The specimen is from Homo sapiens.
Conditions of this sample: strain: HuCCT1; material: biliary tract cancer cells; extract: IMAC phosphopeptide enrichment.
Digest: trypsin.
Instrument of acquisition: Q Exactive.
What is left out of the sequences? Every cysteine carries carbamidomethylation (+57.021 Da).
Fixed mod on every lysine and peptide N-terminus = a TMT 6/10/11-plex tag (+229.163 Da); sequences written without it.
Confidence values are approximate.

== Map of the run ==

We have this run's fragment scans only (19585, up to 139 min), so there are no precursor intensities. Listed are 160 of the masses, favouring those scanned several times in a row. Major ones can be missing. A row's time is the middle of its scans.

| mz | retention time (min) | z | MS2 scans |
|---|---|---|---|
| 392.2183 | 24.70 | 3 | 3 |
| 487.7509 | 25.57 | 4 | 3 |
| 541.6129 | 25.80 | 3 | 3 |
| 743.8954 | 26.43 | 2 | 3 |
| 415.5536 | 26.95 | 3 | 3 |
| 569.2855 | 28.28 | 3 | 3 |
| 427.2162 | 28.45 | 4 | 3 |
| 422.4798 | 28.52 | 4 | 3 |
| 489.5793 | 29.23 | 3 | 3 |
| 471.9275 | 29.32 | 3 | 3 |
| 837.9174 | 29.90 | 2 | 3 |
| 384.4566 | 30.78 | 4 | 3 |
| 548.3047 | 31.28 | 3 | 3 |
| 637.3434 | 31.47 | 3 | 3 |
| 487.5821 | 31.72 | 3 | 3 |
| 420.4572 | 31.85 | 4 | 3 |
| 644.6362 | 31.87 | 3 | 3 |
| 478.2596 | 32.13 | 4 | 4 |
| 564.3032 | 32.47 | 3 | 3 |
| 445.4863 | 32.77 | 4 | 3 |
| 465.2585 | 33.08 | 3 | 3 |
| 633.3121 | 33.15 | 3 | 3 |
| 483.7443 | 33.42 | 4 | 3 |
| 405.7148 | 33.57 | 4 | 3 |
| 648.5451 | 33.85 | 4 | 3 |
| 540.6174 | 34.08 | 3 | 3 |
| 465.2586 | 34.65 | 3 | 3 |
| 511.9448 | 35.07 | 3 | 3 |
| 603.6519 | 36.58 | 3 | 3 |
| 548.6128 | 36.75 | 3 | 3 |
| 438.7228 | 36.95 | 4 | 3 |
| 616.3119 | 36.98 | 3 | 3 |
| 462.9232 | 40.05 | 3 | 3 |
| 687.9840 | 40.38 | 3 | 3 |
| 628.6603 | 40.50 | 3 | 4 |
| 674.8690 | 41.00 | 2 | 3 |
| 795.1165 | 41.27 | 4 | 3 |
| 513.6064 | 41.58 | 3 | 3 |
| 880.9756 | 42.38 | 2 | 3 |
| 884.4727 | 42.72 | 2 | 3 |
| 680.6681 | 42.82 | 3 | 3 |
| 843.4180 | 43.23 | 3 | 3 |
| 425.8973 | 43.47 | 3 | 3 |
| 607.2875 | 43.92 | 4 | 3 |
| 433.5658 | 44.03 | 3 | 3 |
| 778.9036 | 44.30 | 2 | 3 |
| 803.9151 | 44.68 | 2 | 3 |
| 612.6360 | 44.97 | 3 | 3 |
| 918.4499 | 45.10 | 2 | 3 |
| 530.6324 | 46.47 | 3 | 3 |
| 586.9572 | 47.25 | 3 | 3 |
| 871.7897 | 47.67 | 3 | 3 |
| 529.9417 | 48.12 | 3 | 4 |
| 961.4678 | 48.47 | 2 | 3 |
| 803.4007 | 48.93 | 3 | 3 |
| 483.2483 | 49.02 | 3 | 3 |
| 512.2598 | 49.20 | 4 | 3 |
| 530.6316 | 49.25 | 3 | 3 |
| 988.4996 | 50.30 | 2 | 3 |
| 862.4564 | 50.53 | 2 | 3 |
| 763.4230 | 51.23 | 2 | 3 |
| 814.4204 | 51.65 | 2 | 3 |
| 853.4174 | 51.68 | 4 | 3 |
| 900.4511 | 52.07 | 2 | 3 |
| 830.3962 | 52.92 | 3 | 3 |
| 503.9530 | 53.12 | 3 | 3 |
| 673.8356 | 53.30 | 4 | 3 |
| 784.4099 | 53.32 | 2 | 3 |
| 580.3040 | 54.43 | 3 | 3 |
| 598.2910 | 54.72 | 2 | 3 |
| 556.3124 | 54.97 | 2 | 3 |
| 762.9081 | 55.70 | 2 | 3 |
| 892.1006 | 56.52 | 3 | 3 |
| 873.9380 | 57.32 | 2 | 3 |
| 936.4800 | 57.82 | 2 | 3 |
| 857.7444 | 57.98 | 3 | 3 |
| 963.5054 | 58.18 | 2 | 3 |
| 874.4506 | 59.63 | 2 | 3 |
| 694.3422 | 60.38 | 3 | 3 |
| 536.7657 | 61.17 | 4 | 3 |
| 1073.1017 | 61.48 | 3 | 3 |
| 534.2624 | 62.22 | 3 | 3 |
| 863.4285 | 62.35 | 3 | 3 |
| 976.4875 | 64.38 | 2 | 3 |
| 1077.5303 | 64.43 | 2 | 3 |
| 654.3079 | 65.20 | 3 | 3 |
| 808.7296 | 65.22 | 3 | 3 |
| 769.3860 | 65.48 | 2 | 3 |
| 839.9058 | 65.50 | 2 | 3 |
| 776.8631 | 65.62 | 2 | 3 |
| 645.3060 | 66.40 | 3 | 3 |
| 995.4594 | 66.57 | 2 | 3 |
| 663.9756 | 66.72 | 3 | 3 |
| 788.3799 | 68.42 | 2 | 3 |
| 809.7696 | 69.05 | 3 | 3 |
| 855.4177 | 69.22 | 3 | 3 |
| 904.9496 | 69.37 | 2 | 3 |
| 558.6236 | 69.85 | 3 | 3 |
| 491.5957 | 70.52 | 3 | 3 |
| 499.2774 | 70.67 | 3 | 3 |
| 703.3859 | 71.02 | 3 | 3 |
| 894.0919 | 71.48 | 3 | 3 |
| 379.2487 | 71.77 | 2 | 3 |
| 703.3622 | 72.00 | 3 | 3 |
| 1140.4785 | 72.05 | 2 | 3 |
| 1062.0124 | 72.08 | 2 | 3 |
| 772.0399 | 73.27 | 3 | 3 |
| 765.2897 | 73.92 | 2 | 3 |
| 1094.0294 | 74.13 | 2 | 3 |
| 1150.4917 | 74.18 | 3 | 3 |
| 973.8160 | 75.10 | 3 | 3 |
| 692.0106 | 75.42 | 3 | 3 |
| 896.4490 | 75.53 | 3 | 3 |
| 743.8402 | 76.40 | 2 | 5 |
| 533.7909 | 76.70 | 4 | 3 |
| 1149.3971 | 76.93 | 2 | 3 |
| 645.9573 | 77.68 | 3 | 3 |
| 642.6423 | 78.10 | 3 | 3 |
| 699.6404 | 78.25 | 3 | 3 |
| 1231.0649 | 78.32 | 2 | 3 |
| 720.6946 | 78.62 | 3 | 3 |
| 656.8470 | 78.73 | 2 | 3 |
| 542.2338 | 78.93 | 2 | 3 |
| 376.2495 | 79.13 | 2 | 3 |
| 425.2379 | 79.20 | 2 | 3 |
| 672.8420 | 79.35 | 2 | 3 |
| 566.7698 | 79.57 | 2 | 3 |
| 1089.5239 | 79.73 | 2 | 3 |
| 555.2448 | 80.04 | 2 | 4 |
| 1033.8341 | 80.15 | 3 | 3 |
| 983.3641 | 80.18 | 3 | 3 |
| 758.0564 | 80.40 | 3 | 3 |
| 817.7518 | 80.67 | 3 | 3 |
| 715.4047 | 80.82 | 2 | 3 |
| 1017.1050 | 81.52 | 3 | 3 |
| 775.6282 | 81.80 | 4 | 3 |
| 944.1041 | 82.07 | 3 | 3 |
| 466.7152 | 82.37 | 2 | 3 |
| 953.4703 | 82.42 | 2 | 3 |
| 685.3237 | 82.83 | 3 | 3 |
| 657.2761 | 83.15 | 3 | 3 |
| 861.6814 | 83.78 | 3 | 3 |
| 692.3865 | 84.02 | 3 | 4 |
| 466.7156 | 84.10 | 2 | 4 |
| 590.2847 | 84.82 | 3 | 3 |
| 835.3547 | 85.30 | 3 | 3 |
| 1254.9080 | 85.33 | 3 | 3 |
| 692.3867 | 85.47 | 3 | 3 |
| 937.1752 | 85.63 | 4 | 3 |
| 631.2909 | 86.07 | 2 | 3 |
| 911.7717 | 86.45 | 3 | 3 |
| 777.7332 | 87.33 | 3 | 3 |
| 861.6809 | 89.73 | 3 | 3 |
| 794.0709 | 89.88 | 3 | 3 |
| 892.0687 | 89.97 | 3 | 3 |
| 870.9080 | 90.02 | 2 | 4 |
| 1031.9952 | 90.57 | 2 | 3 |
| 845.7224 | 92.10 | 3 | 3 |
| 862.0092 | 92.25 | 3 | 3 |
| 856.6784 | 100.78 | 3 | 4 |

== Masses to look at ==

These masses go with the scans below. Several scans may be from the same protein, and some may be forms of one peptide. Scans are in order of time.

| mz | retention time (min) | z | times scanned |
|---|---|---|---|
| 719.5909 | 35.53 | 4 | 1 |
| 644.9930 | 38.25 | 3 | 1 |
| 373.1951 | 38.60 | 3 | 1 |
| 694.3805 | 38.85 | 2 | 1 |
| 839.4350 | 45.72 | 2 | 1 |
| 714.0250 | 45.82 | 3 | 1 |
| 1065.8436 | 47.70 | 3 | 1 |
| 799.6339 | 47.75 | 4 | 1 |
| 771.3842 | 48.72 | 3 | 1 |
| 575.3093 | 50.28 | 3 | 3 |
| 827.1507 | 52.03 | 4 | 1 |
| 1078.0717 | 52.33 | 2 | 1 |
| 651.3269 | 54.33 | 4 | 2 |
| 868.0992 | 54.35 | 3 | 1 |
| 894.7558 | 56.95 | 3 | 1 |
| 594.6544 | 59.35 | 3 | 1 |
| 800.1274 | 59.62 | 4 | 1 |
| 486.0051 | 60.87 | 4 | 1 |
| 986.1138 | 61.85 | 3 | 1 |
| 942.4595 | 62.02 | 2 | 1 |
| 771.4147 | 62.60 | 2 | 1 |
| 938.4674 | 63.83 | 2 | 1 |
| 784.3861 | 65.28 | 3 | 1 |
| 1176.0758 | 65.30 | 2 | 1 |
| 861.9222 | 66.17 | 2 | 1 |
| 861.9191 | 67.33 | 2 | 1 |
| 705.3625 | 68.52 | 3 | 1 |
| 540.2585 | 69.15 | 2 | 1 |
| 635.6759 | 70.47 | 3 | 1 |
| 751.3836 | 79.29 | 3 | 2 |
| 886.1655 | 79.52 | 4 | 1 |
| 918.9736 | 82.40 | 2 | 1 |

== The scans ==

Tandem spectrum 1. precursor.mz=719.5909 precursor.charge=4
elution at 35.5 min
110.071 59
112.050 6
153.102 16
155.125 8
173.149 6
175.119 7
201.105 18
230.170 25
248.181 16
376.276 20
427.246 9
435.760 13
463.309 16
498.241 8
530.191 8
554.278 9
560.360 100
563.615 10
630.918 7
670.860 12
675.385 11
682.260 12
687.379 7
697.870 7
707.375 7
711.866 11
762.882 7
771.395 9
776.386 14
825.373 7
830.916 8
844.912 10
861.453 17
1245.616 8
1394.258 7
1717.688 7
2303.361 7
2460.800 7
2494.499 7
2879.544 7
Fragment matches: y1 = 376.28 | y2 = 463.31 | y3 = 560.36 | y4 = 675.39 | y6 = 861.45 | y11³⁺ = 498.24 | b12²⁺ = 825.37 | b6-H3PO4²⁺ = 435.76 | b11-H3PO4²⁺ = 711.87 | b12-H3PO4²⁺ = 776.39 | b13-H3PO4²⁺ = 844.91 | int PMADD = 530.19 | int PASCHE = 682.26 | immonium H = 110.07 | intact tag = 230.17
Ranking:
1. RTASRS(ph)PASCHEHPMADDPSK | 0.80
2. RTAS(ph)RSPASCHEHPMADDPSK | 0.10
3. RT(ph)ASRSPASCHEHPMADDPSK | 0.05
The site of the modification is ambiguous.

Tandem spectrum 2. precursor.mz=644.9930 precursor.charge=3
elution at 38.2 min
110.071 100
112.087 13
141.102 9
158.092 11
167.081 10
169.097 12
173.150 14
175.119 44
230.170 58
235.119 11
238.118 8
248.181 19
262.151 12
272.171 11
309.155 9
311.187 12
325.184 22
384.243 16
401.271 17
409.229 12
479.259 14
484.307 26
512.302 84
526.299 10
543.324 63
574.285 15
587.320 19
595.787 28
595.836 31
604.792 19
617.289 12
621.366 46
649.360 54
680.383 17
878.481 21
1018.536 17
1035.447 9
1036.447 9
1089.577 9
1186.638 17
Fragment matches: y1 = 175.12 | y5 = 543.32 | y6 = 680.38 | y8 = 878.48 | b2 = 384.24 | b3 = 512.30 | b4 = 649.36 | b4²⁺ = 325.18 | b6²⁺ = 409.23 | y1-NH3 = 158.09 | y5-NH3 = 526.30 | y10-H3PO4 = 1018.54 | y11-H3PO4 = 1089.58 | y12-H3PO4 = 1186.64 | b8-H3PO4²⁺ = 479.26 | a3 = 484.31 | a4 = 621.37 | int PA-CO = 141.10 | int PA = 169.10 | int HP = 235.12 | immonium H = 110.07 | immonium R-NH3 = 112.09 | intact tag = 230.17
Ranking:
1. PGQHPAAS(ph)PTHPSAIR | 0.99

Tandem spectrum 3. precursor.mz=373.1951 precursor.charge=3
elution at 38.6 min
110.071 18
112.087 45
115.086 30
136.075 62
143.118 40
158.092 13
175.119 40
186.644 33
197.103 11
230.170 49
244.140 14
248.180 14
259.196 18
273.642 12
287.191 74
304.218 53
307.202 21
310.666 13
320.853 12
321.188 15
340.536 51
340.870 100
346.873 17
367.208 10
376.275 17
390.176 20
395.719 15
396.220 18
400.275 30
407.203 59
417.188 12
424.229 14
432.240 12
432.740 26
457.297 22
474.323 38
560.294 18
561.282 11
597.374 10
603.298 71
Fragment matches: y1 = 175.12 | b1 = 287.19 | b2 = 400.28 | b3 = 457.30 | b4²⁺ = 307.20 | y1-NH3 = 158.09 | y2-H3PO4 = 244.14 | y3-H3PO4 = 407.20 | y5-H3PO4²⁺ = 310.67 | y6-H3PO4²⁺ = 367.21 | a1 = 259.20 | precursor-H3PO4³⁺ = 340.54 | immonium R-NH3 = 112.09 | immonium Y = 136.08 | intact tag = 230.17
Ranking:
1. GIGRYS(ph)R | 0.98

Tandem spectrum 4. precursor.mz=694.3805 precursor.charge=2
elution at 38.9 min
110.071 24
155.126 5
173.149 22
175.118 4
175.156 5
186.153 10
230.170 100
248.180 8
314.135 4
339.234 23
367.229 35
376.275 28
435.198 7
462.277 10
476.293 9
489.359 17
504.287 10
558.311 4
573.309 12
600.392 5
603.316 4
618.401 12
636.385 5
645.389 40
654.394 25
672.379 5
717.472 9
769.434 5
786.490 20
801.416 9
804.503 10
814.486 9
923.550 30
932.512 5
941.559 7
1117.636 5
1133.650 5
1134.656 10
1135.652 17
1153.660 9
Fragment matches: y1 = 376.28 | y2 = 489.36 | y3 = 618.40 | y4 = 717.47 | b1 = 367.23 | b2 = 504.29 | y3-H2O = 600.39 | y5-H3PO4 = 786.49 | y6-H3PO4 = 923.55 | y6-H3PO4²⁺ = 462.28 | b3-H3PO4 = 573.31 | b4-H3PO4 = 672.38 | b5-H3PO4 = 801.42 | a1 = 339.23 | a2 = 476.29 | precursor-H3PO4²⁺ = 645.39 | immonium H = 110.07 | intact tag = 230.17
Ranking:
1. HHS(ph)VEIK | 0.99

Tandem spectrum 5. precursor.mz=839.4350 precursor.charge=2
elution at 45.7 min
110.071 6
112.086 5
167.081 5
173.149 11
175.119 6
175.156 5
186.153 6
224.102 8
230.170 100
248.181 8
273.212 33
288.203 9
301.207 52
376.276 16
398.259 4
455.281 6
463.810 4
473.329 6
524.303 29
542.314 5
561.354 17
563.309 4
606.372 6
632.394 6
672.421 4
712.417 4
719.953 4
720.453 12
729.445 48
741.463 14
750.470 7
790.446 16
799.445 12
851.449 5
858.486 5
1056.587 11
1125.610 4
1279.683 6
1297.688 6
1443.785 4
Fragment matches: y1 = 376.28 | y3 = 561.35 | y4 = 632.39 | y5 = 729.45 | y6 = 858.49 | y8 = 1056.59 | b1 = 301.21 | b2 = 398.26 | b3 = 455.28 | y5-NH3 = 712.42 | y9-H3PO4 = 1125.61 | y9-H3PO4²⁺ = 563.31 | y11-H3PO4 = 1279.68 | b4-H3PO4 = 524.30 | b7-H3PO4 = 851.45 | a1 = 273.21 | precursor-H3PO4²⁺ = 790.45 | intact tag = 230.17
Ranking:
1. APGS(ph)PTEPAGQK | 0.95

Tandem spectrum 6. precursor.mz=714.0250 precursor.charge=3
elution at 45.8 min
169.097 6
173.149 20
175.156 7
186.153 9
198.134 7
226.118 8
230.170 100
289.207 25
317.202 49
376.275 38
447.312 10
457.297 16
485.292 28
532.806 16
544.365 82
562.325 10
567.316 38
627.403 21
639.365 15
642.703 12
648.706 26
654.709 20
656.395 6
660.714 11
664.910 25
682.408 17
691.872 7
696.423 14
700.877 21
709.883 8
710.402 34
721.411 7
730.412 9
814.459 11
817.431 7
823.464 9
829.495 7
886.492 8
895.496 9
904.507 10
Fragment matches: y1 = 376.28 | y2 = 447.31 | y3 = 544.37 | b1 = 317.20 | b3 = 485.29 | b5 = 639.37 | b6 = 710.40 | b9²⁺ = 532.81 | y4-H3PO4 = 627.40 | b10-H3PO4²⁺ = 567.32 | a1 = 289.21 | a3 = 457.30 | a6 = 682.41 | int PA = 169.10 | int APG = 226.12 | intact tag = 230.17
Ranking:
1. SPAPGAPTRS(ph)PST(ph)PAK | 0.90

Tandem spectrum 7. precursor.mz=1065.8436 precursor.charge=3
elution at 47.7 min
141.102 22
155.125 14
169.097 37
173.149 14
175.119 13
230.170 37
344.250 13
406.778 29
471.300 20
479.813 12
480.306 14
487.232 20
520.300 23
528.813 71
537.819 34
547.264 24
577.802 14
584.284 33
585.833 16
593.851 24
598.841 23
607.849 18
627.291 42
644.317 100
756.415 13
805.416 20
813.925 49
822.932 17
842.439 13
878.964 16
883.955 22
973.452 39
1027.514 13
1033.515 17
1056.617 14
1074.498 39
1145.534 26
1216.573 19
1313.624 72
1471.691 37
Fragment matches: y1 = 175.12 | y5 = 547.26 | y6 = 644.32 | y10 = 973.45 | y10²⁺ = 487.23 | y11 = 1074.50 | y12 = 1145.53 | y13 = 1216.57 | y14 = 1313.62 | y16 = 1471.69 | b5²⁺ = 577.80 | y6-NH3 = 627.29 | b3-H3PO4²⁺ = 406.78 | b4-H3PO4²⁺ = 471.30 | b5-H3PO4 = 1056.62 | b5-H3PO4²⁺ = 528.81 | b7-H3PO4²⁺ = 607.85 | b10-H3PO4²⁺ = 756.42 | b11-H3PO4²⁺ = 813.93 | b12-H3PO4²⁺ = 842.44 | int PA-CO = 141.10 | int PA = 169.10 | intact tag = 230.17
Ranking:
1. RKS(ph)EDGTPAEDGTPAATGGSQPPSMGR | 0.99

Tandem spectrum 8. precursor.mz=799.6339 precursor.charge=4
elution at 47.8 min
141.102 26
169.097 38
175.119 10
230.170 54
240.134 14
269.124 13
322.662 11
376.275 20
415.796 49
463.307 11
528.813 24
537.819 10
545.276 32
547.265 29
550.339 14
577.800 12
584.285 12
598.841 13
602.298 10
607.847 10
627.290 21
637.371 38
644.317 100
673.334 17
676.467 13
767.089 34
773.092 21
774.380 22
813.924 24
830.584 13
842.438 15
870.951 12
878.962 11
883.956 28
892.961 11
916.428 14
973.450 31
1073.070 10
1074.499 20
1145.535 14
Same neutral mass as scan 7, in a different charge state and at about the same time. The peaks in common include that scan's b5²⁺, y1, y5, y6, y10, y11 and y12.
Fragment matches: y1 = 175.12 | y5 = 547.27 | y6 = 644.32 | y6²⁺ = 322.66 | y9 = 916.43 | y10 = 973.45 | y11 = 1074.50 | y12 = 1145.54 | b5²⁺ = 577.80 | y6-NH3 = 627.29 | b5-H3PO4²⁺ = 528.81 | b7-H3PO4²⁺ = 607.85 | b11-H3PO4²⁺ = 813.92 | b12-H3PO4²⁺ = 842.44 | b13-H3PO4²⁺ = 892.96 | int PAA = 240.13 | intact tag = 230.17
Ranking:
1. RKS(ph)EDGTPAEDGTPAATGGSQPPSMGR | 0.60
2. RKSEDGT(ph)PAEDGTPAATGGSQPPSMGR | 0.30
The site of the modification is ambiguous.

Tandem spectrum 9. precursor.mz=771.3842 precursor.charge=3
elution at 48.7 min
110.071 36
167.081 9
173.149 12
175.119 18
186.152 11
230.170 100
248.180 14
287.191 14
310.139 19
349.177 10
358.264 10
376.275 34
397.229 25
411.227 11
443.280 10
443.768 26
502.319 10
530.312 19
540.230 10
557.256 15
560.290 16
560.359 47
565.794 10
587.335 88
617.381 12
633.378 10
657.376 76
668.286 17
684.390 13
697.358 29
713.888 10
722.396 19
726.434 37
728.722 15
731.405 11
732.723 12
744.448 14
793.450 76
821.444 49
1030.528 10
Fragment matches: y1 = 376.28 | y3 = 560.36 | y5 = 744.45 | b1 = 287.19 | b3 = 443.28 | b4 = 530.31 | b5 = 587.34 | b6 = 684.39 | b7 = 821.44 | b7²⁺ = 411.23 | b10²⁺ = 565.79 | y5-H2O = 726.43 | a2 = 358.26 | a4 = 502.32 | a7 = 793.45 | int PPD = 310.14 | immonium H = 110.07 | intact tag = 230.17
Ranking:
1. GVGSGPHPPDT(ph)QQPSPSK as its M+1 isotope | 0.80
2. something unlisted | 0.20

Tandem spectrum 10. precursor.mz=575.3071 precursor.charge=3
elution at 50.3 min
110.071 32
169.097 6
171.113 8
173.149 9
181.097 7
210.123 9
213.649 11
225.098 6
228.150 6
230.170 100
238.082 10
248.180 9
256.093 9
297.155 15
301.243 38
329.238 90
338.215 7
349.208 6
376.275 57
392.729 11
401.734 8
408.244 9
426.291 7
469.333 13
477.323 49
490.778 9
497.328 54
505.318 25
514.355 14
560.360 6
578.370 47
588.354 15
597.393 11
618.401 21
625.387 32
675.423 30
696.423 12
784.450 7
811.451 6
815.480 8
Fragment matches: y1 = 376.28 | y2 = 477.32 | y3 = 578.37 | y4 = 675.42 | y4²⁺ = 338.22 | b1 = 329.24 | b2 = 426.29 | b3 = 497.33 | b4 = 625.39 | b5 = 696.42 | b6 = 811.45 | y3-H2O = 560.36 | y6-H3PO4 = 815.48 | y6-H3PO4²⁺ = 408.24 | a1 = 301.24 | a3 = 469.33 | a4 = 597.39 | int PA = 169.10 | int PAQ = 297.16 | intact tag = 230.17
Ranking:
1. VPAQAN(deam)GT(ph)PTTK | 0.85
2. something unlisted | 0.15

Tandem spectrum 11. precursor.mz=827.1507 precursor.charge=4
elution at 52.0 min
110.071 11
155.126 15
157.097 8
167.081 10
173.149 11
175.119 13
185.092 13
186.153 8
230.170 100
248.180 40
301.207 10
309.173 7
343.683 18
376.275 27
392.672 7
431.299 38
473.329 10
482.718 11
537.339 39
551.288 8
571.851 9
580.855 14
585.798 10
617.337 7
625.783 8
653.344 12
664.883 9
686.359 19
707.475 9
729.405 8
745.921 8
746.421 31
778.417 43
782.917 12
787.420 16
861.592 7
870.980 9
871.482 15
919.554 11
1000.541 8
Fragment matches: y1 = 376.28 | y3 = 861.59 | y3²⁺ = 431.30 | y5²⁺ = 537.34 | b1 = 301.21 | b3 = 617.34 | b3²⁺ = 309.17 | b4²⁺ = 392.67 | y6-H3PO4²⁺ = 571.85 | y8-H3PO4²⁺ = 664.88 | y9-H3PO4²⁺ = 729.41 | y12-H3PO4²⁺ = 870.98 | b4-H3PO4 = 686.36 | b4-H3PO4²⁺ = 343.68 | b6-H2O²⁺ = 482.72 | b9-H3PO4²⁺ = 585.80 | b9-H2O²⁺ = 625.78 | intact tag = 230.17 | y12-H3PO4²⁺+i = 871.48
Ranking:
1. ACRS(ph)PTAQSPTPSVEADS(ph)PDQKK as its M+1 isotope | 0.75
2. ACRSPTAQS(ph)PTPSVEADS(ph)PDQKK as its M+1 isotope | 0.05
3. something unlisted | 0.20
The site of the modification is ambiguous.

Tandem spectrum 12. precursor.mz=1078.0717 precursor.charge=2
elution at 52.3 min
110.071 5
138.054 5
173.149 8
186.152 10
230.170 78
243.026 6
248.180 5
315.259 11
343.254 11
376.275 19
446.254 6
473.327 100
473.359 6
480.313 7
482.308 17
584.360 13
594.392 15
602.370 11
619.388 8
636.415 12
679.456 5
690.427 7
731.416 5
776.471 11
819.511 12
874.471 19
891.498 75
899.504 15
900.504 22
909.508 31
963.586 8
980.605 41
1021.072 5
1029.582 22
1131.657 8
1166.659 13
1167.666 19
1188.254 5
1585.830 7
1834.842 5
Fragment matches: y1 = 376.28 | y2 = 473.33 | y3 = 602.37 | y4 = 731.42 | y6 = 899.50 | y9 = 1166.66 | b1 = 343.25 | b2 = 480.31 | b3 = 636.42 | y3-H2O = 584.36 | b3-NH3 = 619.39 | b4-NH3 = 690.43 | b5-H3PO4 = 776.47 | b6-H3PO4 = 891.50 | a1 = 315.26 | immonium H = 110.07 | intact tag = 230.17
Ranking:
1. IHRAS(ph)DPGLPAEEPK | 0.99

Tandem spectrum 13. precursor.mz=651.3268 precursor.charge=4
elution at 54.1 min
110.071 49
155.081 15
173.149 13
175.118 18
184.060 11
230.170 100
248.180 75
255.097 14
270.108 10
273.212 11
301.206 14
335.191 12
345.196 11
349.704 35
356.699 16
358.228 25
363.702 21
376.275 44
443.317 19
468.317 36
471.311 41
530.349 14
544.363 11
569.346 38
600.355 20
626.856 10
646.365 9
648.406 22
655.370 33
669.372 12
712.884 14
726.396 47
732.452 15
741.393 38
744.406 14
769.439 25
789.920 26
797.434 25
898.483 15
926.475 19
Fragment matches: y1 = 376.28 | y4²⁺ = 468.32 | y6²⁺ = 569.35 | y7²⁺ = 626.86 | y8²⁺ = 655.37 | y9²⁺ = 712.88 | y10²⁺ = 741.39 | y11²⁺ = 789.92 | b1 = 301.21 | b2 = 358.23 | b3 = 471.31 | b4 = 600.36 | y8-H2O²⁺ = 646.37 | b5-H3PO4 = 669.37 | b6-H3PO4 = 726.40 | b7-H3PO4 = 797.43 | b8-H3PO4 = 926.48 | a1 = 273.21 | a3 = 443.32 | int PG = 155.08 | int PGD = 270.11 | intact tag = 230.17
Ranking:
1. AGLES(ph)GAEPGDGDSDTTKK | 0.99

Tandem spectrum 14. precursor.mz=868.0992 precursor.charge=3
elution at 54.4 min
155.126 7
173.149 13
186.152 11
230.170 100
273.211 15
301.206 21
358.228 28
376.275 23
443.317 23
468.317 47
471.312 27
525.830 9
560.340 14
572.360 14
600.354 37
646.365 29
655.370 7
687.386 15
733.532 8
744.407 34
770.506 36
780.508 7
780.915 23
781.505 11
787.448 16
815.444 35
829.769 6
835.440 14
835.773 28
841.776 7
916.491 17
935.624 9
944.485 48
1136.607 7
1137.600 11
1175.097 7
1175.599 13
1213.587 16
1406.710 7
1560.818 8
The same neutral mass as scan 13, at another charge and at about the same time. A modification may sit on another residue here, which would move the fragments between the two sites. Recurring here: that scan's b1, b2, b3, b4, y1 and y4²⁺.
Fragment matches: y1 = 376.28 | y2 = 733.53 | y4 = 935.62 | y4²⁺ = 468.32 | y5²⁺ = 525.83 | b1 = 301.21 | b2 = 358.23 | b3 = 471.31 | b4 = 600.35 | b5 = 687.39 | b6 = 744.41 | b7 = 815.44 | b8 = 944.49 | b11 = 1213.59 | y6-H3PO4²⁺ = 560.34 | y8-H3PO4²⁺ = 646.37 | y11-H3PO4 = 1560.82 | y11-H3PO4²⁺ = 780.92 | a1 = 273.21 | a3 = 443.32 | a4 = 572.36 | a7 = 787.45 | a8 = 916.49 | precursor-H3PO4³⁺ = 835.44 | intact tag = 230.17 | precursor-H3PO4³⁺+i = 835.77
Ranking:
1. AGLESGAEPGDGDS(ph)DTTKK | 0.99

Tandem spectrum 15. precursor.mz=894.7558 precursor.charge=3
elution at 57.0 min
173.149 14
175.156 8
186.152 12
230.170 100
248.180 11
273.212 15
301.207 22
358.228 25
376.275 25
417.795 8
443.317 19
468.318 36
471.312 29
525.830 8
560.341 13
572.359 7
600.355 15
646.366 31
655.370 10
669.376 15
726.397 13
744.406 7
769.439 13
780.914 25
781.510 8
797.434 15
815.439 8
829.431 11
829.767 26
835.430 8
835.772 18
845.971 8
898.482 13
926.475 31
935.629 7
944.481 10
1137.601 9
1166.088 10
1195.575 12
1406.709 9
Compared with scan 13, the neutral mass is about 79.97 Da heavier. Recurring here: that scan's b1, b2, b3, b4, y1 and y4²⁺.
Fragment matches: y1 = 376.28 | y3²⁺ = 417.80 | y4 = 935.63 | y4²⁺ = 468.32 | y5²⁺ = 525.83 | b1 = 301.21 | b2 = 358.23 | b3 = 471.31 | b4 = 600.36 | y6-H3PO4²⁺ = 560.34 | y8-H3PO4²⁺ = 646.37 | y11-H3PO4²⁺ = 780.91 | b5-H3PO4 = 669.38 | b6-H3PO4 = 726.40 | b7-H3PO4 = 797.43 | b8-H3PO4 = 926.48 | b11-H3PO4 = 1195.58 | a1 = 273.21 | a3 = 443.32 | a4 = 572.36 | intact tag = 230.17
Ranking:
1. AGLES(ph)GAEPGDGDS(ph)DTTKK | 0.99

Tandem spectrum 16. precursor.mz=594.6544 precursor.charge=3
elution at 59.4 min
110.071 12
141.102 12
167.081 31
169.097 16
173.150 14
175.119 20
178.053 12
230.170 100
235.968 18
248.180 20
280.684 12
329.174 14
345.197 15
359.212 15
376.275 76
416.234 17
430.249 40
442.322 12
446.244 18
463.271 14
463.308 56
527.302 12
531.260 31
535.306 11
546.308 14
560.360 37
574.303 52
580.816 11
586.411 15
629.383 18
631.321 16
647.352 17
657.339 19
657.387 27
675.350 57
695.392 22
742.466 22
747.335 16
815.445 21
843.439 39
Fragment matches: y1 = 376.28 | y2 = 463.31 | y3 = 560.36 | y3²⁺ = 280.68 | b1 = 345.20 | b2 = 446.24 | b3 = 574.30 | b4 = 675.35 | b6 = 843.44 | y4-H3PO4 = 629.38 | y5-H3PO4 = 742.47 | b4-H2O = 657.34 | a3 = 546.31 | a4 = 647.35 | a6 = 815.45 | int PA-CO = 141.10 | int PA = 169.10 | intact tag = 230.17
Ranking:
1. DTQTPAVLS(ph)PSK | 0.99

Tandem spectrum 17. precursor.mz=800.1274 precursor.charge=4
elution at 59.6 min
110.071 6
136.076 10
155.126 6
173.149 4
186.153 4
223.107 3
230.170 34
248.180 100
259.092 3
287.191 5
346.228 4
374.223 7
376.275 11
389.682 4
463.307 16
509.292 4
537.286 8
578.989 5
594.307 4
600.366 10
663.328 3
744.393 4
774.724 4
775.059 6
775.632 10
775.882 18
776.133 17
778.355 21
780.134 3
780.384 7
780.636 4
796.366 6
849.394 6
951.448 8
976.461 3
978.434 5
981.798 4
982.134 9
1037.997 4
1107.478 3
Fragment matches: no assignments
Ranking: none found

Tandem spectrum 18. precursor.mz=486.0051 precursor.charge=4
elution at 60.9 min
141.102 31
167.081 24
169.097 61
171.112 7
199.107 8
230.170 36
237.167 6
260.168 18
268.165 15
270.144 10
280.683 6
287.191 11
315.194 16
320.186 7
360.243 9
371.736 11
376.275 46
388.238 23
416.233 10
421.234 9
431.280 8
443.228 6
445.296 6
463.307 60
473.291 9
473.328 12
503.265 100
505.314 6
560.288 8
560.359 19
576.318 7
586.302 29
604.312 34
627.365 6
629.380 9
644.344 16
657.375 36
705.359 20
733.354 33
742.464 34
Fragment matches: y1 = 376.28 | y2 = 463.31 | y3 = 560.36 | y3²⁺ = 280.68 | b1 = 287.19 | b2 = 388.24 | b3 = 503.27 | b4 = 604.31 | y2-H2O = 445.30 | y4-H3PO4 = 629.38 | y4-H3PO4²⁺ = 315.19 | y5-H3PO4 = 742.46 | y5-H3PO4²⁺ = 371.74 | y8-H3PO4²⁺ = 505.31 | b4-H2O = 586.30 | a2 = 360.24 | a4 = 576.32 | int PA-CO = 141.10 | int PA = 169.10 | int AV = 171.11 | int TP = 199.11 | int PAV = 268.17 | int TPA = 270.14 | intact tag = 230.17
Ranking:
1. GTDTQTPAVLS(ph)PSK as its M+1 isotope | 0.90

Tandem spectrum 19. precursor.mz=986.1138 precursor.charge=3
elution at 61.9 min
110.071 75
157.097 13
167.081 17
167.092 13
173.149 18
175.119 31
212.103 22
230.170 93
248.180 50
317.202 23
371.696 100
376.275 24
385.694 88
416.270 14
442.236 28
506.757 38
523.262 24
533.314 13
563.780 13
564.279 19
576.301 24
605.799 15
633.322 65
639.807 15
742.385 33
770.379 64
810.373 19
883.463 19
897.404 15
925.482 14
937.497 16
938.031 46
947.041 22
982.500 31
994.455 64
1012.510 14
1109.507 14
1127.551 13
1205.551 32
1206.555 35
Fragment matches: y1 = 175.12 | y4 = 523.26 | y7 = 810.37 | y8 = 897.40 | y9 = 994.46 | y11 = 1205.55 | b1 = 317.20 | b2 = 416.27 | b3 = 576.30 | b4 = 633.32 | b5 = 770.38 | b5²⁺ = 385.69 | b6 = 883.46 | b6²⁺ = 442.24 | b7 = 1012.51 | b7²⁺ = 506.76 | b8²⁺ = 563.78 | a5 = 742.39 | int VG = 157.10 | int PN = 212.10 | immonium H = 110.07 | intact tag = 230.17 | b8²⁺+i = 564.28 | y11+i = 1206.56
Ranking:
1. SVCGHLENTSVGNS(ph)PNPSSAENSFR | 0.70
2. SVCGHLENTS(ph)VGNSPNPSSAENSFR | 0.15
3. SVCGHLENT(ph)SVGNSPNPSSAENSFR | 0.05
The site of the modification is ambiguous.

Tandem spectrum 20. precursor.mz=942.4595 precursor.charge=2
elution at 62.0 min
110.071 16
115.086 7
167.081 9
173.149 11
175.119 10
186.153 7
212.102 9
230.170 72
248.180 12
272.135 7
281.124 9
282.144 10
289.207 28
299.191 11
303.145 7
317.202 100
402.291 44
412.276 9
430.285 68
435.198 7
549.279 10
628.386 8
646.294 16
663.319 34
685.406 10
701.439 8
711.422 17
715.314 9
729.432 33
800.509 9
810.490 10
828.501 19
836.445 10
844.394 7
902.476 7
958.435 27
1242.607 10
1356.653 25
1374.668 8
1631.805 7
Fragment matches: y5 = 663.32 | b1 = 317.20 | b2 = 430.29 | b4 = 628.39 | b5 = 729.43 | b6 = 828.50 | y2-NH3 = 272.14 | y3-NH3 = 435.20 | y5-NH3 = 646.29 | y8-H3PO4 = 958.44 | y12-H3PO4 = 1356.65 | b2-H2O = 412.28 | b5-H2O = 711.42 | b6-H2O = 810.49 | a1 = 289.21 | a2 = 402.29 | a5 = 701.44 | a6 = 800.51 | int PN = 212.10 | intact tag = 230.17
Ranking:
1. SLPTTVPES(ph)PNYRN | 0.90

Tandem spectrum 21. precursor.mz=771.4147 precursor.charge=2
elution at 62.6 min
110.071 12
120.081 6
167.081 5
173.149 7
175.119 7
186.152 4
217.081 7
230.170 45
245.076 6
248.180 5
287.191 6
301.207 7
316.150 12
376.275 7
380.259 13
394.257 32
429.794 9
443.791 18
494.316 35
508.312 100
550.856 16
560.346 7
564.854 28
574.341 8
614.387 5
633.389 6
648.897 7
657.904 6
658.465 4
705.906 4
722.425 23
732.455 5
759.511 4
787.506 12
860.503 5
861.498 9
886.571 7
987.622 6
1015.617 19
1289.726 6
Fragment matches: b1 = 301.21 | b2 = 658.47 | b3 = 787.51 | b4 = 886.57 | b4²⁺ = 443.79 | b5 = 1015.62 | b5²⁺ = 508.31 | b6²⁺ = 564.85 | b7²⁺ = 614.39 | y2-H3PO4 = 217.08 | y3-H3PO4 = 316.15 | b8-H3PO4²⁺ = 648.90 | a3 = 759.51 | a5 = 987.62 | precursor-H3PO4²⁺ = 722.43 | intact tag = 230.17
Ranking:
1. AKEVELVS(ph)E | 0.99

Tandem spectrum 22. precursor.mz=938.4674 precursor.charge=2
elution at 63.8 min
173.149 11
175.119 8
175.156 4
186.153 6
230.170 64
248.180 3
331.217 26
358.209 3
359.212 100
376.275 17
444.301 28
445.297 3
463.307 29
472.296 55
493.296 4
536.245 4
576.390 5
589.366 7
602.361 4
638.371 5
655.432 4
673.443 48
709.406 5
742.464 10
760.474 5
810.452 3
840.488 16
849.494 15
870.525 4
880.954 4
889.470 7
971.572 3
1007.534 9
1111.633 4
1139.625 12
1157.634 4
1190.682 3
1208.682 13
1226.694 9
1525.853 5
Fragment matches: y1 = 376.28 | y2 = 463.31 | y3 = 576.39 | y4 = 673.44 | b1 = 359.21 | b2 = 472.30 | y2-H2O = 445.30 | y4-H2O = 655.43 | y5-H3PO4 = 742.46 | y6-H3PO4 = 870.53 | y7-H3PO4 = 971.57 | b4-H3PO4 = 638.37 | b5-H3PO4 = 709.41 | b6-H3PO4 = 810.45 | a1 = 331.22 | a2 = 444.30 | precursor-H3PO4²⁺ = 889.47 | intact tag = 230.17
Ranking:
1. EIPS(ph)ATQS(ph)PISK | 0.90

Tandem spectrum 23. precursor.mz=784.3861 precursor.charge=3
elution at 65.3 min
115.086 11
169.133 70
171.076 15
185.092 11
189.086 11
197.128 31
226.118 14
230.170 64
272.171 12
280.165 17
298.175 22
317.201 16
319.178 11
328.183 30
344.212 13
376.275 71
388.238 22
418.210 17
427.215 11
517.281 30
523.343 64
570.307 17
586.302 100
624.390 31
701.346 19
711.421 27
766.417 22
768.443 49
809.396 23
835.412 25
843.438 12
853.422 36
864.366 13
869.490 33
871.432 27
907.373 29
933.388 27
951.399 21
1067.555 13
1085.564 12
Fragment matches: y1 = 376.28 | y2 = 523.34 | y3 = 624.39 | y4 = 711.42 | y5 = 768.44 | y6 = 869.49 | y8 = 1085.56 | b1 = 317.20 | b2 = 388.24 | b3 = 517.28 | b4-H3PO4 = 586.30 | b6-H2O = 864.37 | b7-H3PO4 = 871.43 | b7-H2O = 951.40 | b9-H3PO4 = 1067.56 | int PV-CO = 169.13 | int TS-H2O = 171.08 | int SP = 185.09 | int TS = 189.09 | int PV = 197.13 | int PVT-H2O = 280.17 | int PVT = 298.18 | intact tag = 230.17
Ranking:
1. SAES(ph)PTSPVTSETGSTFK | 0.95

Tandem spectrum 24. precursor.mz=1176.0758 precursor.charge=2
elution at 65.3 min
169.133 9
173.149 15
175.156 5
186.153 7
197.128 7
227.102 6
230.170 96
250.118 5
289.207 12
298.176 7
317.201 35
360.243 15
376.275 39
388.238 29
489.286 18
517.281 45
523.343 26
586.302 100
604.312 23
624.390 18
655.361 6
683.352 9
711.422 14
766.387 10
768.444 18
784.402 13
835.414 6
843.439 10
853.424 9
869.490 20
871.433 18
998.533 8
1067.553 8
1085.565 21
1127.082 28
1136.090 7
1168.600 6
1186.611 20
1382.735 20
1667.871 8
The same neutral mass as scan 23, in a different charge state and at about the same time. A modification may sit on another residue here, which would move the fragments between the two sites. Recurring here: that scan's b3, y1, y2, y3, y4, y5, y6 and y8.
Fragment matches: y1 = 376.28 | y2 = 523.34 | y3 = 624.39 | y4 = 711.42 | y5 = 768.44 | y6 = 869.49 | y7 = 998.53 | y8 = 1085.57 | y9 = 1186.61 | y11 = 1382.74 | b1 = 317.20 | b2 = 388.24 | b3 = 517.28 | b4 = 604.31 | b4-H2O = 586.30 | b5-H2O = 683.35 | b6-H2O = 784.40 | b7-H3PO4 = 871.43 | b9-H3PO4 = 1067.55 | b10-H3PO4 = 1168.60 | a1 = 289.21 | a2 = 360.24 | a3 = 489.29 | precursor-H3PO4²⁺ = 1127.08 | int PV-CO = 169.13 | int PV = 197.13 | int PVT = 298.18 | intact tag = 230.17
Ranking:
1. SAESPTS(ph)PVTSETGSTFK | 0.65
2. SAESPT(ph)SPVTSETGSTFK | 0.25
3. SAES(ph)PTSPVTSETGSTFK | 0.10
The site of the modification is ambiguous.

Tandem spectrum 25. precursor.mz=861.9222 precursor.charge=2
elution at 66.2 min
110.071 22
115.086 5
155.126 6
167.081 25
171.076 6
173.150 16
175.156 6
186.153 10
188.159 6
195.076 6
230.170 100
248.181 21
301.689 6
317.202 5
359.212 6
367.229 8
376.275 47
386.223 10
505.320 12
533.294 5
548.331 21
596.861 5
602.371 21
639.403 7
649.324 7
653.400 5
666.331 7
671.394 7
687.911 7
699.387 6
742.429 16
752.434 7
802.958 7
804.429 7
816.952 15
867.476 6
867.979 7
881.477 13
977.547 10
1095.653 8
Fragment matches: y1 = 376.28 | y8 = 977.55 | b1 = 317.20 | b2-H3PO4 = 386.22 | b3-H3PO4 = 533.29 | intact tag = 230.17
Ranking:
1. SS(ph)FDGASLASDK | 0.75
2. SSFDGAS(ph)LASDK | 0.05
3. SSFDGASLAS(ph)DK | 0.05
4. something unlisted | 0.15
The site of the modification is ambiguous.

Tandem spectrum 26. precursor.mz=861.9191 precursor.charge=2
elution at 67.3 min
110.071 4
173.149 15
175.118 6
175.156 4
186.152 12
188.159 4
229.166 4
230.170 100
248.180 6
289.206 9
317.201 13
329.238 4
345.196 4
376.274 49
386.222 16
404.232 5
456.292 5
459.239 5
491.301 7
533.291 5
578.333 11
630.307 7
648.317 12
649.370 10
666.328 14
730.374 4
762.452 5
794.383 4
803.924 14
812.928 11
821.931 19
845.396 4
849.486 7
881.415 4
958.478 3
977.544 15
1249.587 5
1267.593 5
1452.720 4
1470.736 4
Fragment matches: y1 = 376.27 | y2 = 491.30 | y3 = 578.33 | y4 = 649.37 | y5 = 762.45 | y6 = 849.49 | y8 = 977.54 | b1 = 317.20 | b2-H3PO4 = 386.22 | b3-H3PO4 = 533.29 | b4-H3PO4 = 648.32 | b11-H3PO4 = 1249.59 | a1 = 289.21 | precursor-H3PO4²⁺ = 812.93 | intact tag = 230.17
Ranking:
1. SS(ph)FDGASLASDK | 0.65
2. SSFDGAS(ph)LASDK | 0.35
The site of the modification is ambiguous.

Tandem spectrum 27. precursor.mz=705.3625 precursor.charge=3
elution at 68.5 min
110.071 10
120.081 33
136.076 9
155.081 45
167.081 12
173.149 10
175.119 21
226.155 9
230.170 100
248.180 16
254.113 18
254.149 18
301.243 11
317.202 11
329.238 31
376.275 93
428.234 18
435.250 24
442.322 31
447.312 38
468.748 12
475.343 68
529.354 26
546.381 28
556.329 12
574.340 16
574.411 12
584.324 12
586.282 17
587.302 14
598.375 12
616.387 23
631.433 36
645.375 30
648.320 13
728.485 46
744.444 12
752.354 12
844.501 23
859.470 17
Fragment matches: y1 = 376.28 | y2 = 475.34 | y3 = 574.41 | y4 = 631.43 | y5 = 728.49 | b1 = 329.24 | b2 = 442.32 | b3 = 529.35 | b4 = 616.39 | b4-H2O = 598.38 | a1 = 301.24 | int PGV = 254.15 | intact tag = 230.17
Ranking:
1. VLSSTS(ph)EEDEPGVVK | 0.50
2. VLSST(ph)SEEDEPGVVK | 0.45
The site of the modification is ambiguous.

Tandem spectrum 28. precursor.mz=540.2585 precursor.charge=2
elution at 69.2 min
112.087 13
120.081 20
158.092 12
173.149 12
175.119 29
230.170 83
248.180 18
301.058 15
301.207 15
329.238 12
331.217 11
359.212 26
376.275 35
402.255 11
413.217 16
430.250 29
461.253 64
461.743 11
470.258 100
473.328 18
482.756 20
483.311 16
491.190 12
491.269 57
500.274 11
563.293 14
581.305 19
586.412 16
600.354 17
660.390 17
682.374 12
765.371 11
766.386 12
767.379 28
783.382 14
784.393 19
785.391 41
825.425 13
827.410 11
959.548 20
Fragment matches: y1 = 175.12 | b1 = 301.21 | b2 = 430.25 | y1-NH3 = 158.09 | a2 = 402.26 | precursor-H3PO4²⁺ = 491.27 | immonium R-NH3 = 112.09 | intact tag = 230.17
Ranking:
1. AENPS(ph)PR | 0.95

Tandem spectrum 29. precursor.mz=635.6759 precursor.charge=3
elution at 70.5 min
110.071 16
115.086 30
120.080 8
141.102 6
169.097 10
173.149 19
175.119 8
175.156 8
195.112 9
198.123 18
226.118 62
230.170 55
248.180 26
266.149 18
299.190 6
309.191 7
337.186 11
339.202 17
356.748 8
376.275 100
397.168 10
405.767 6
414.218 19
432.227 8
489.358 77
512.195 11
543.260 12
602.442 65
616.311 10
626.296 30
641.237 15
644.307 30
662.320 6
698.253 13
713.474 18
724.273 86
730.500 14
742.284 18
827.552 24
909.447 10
Fragment matches: y1 = 376.28 | y2 = 489.36 | y3 = 602.44 | y4 = 730.50 | y5 = 827.55 | b1 = 397.17 | b2 = 512.20 | b3 = 641.24 | b4 = 742.28 | y4-NH3 = 713.47 | y5-NH3²⁺ = 405.77 | b2-H3PO4 = 414.22 | b3-H3PO4 = 543.26 | b4-H3PO4 = 644.31 | b4-H2O = 724.27 | b7-H3PO4 = 909.45 | int PA-CO = 141.10 | int PA = 169.10 | int PP = 195.11 | int PQ-CO = 198.12 | int PQ = 226.12 | int PPA = 266.15 | int PPAA = 337.19 | int PQL = 339.20 | intact tag = 230.17
Ranking:
1. S(ph)DETPPAAPQLIK | 0.99

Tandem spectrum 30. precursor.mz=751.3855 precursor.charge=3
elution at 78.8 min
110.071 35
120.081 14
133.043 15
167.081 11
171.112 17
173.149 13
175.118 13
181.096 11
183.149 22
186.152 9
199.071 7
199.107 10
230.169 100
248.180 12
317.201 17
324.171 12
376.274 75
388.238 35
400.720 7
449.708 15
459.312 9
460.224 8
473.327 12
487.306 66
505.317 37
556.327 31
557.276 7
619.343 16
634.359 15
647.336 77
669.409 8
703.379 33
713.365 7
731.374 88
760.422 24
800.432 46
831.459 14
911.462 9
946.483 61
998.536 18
Fragment matches: no assignments
Ranking: unknown

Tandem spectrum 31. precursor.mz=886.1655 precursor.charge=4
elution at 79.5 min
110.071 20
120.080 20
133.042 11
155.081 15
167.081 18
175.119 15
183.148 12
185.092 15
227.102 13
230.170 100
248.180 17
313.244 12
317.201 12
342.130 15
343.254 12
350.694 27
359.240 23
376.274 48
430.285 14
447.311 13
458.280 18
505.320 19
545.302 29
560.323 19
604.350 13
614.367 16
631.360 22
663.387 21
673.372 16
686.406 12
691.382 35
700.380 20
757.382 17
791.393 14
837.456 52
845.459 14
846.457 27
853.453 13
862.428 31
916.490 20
Fragment matches: y1 = 175.12 | y3 = 359.24 | y5 = 545.30 | y7 = 757.38 | y9²⁺ = 614.37 | y13²⁺ = 853.45 | b1 = 343.25 | b2 = 430.29 | b4 = 604.35 | b5 = 691.38 | b7 = 845.46 | b8 = 916.49 | b5-H2O = 673.37 | a5 = 663.39 | intact tag = 230.17
Ranking:
1. LSSSSPGATVS(ph)PSS(ph)SDAEYDKLPDADLAR | 0.20
2. LSSSSPGATVS(ph)PS(ph)SSDAEYDKLPDADLAR | 0.15
3. LSSSSPGATVS(ph)PSSS(ph)DAEYDKLPDADLAR | 0.15
4. LSSSSPGAT(ph)VS(ph)PSSSDAEYDKLPDADLAR | 0.10
5. something unlisted | 0.40
The site of the modification is ambiguous.

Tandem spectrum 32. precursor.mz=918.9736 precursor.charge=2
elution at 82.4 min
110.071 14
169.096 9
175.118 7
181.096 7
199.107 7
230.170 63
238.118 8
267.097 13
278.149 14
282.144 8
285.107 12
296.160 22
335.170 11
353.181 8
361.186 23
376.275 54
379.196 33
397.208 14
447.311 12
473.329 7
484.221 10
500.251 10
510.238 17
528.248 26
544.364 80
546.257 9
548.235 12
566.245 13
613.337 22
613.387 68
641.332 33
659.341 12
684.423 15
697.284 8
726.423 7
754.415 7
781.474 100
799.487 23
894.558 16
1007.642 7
Fragment matches: no assignments
Ranking: not identified

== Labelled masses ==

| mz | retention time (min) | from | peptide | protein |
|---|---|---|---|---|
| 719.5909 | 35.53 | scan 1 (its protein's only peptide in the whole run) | RTASRS(ph)PASCHEHPMADDPSK (site uncertain) | OSBPL10 (rests on one peptide) |
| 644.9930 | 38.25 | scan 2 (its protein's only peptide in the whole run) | PGQHPAAS(ph)PTHPSAIR | KIF5B (rests on one peptide) |
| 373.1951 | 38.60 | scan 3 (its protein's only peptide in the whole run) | GIGRYS(ph)R | RPL6 (rests on one peptide) |
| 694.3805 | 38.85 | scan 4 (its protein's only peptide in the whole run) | HHS(ph)VEIK | SAFB2 (rests on one peptide) |
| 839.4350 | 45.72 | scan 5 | APGS(ph)PTEPAGQK | MYBBP1A |
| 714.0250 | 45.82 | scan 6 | SPAPGAPTRS(ph)PST(ph)PAK | MYBBP1A |
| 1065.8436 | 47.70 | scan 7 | RKS(ph)EDGTPAEDGTPAATGGSQPPSMGR | MYBBP1A |
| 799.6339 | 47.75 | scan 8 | RKS(ph)EDGTPAEDGTPAATGGSQPPSMGR (site uncertain) | MYBBP1A |
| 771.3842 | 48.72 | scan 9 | GVGSGPHPPDT(ph)QQPSPSK as its M+1 isotope (uncertain) | TNS3, if the peptide is right |
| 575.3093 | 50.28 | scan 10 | VPAQAN(deam)GT(ph)PTTK | MYBBP1A |
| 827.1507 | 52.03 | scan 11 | ACRS(ph)PTAQSPTPSVEADS(ph)PDQKK as its M+1 isotope (site uncertain) | GRAMD2B |
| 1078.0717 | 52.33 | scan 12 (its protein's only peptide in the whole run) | IHRAS(ph)DPGLPAEEPK | CAD (rests on one peptide) |
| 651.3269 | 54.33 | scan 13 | AGLES(ph)GAEPGDGDSDTTKK | DKC1 |
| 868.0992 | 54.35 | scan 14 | AGLESGAEPGDGDS(ph)DTTKK | DKC1 |
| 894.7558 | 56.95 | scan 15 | AGLES(ph)GAEPGDGDS(ph)DTTKK | DKC1 |
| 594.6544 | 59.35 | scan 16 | DTQTPAVLS(ph)PSK | NOP2 |
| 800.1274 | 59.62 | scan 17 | unassigned | - |
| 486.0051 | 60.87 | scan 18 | GTDTQTPAVLS(ph)PSK as its M+1 isotope | NOP2 |
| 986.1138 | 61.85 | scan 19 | SVCGHLENTSVGNS(ph)PNPSSAENSFR (site uncertain) | GRAMD2B |
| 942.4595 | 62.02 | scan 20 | SLPTTVPES(ph)PNYRN | LARP1 |
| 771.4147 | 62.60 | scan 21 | AKEVELVS(ph)E | DKC1 |
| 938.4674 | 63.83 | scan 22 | EIPS(ph)ATQS(ph)PISK | MYBBP1A |
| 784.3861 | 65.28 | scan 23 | SAES(ph)PTSPVTSETGSTFK | AKAP12 |
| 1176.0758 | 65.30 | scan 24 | SAESPTS(ph)PVTSETGSTFK (site uncertain) | AKAP12 |
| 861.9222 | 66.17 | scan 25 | SS(ph)FDGASLASDK (site uncertain) | GRAMD2B |
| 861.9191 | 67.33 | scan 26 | SS(ph)FDGASLASDK (site uncertain) | GRAMD2B |
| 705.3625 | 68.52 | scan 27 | VLSSTS(ph)EEDEPGVVK (site uncertain) | NCOA7 (or a close relative) |
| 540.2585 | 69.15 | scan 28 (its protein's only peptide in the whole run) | AENPS(ph)PR | DTL (rests on one peptide) |
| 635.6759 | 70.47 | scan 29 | S(ph)DETPPAAPQLIK | DKC1 |
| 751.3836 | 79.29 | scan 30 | unassigned | - |
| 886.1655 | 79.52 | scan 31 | LSSSSPGATVS(ph)PSS(ph)SDAEYDKLPDADLAR (only a guess) | NCOA7 (or a close relative), if the peptide is right |
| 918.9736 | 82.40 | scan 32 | unassigned | - |

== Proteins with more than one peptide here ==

- Scans 5, 6, 7, 8, 10 and 22: 5 peptides of Myb-binding protein 1A (MYBBP1A, Q9BQG0). These scans cover residues 1156-1167, 1184-1210, 1220-1247 and 1264-1275 of its 1328 residues.
- Scans 11, 19, 25 and 26: 3 peptides of GRAM domain-containing protein 2B (GRAMD2B, Q96HH9). These scans cover residues 41-63, 71-82 and 212-236 of its 432 residues.
- Scans 13, 14, 15, 21 and 29: 3 peptides of H/ACA ribonucleoprotein complex subunit DKC1 (DKC1, O60832). These scans cover residues 455-467, 481-499 and 506-514 of its 514 residues.
- Scans 16 and 18: 2 peptides of 28S rRNA (cytosine(4447)-C(5))-methyltransferase (NOP2, P46087). These scans cover residues 722-735 of its 812 residues.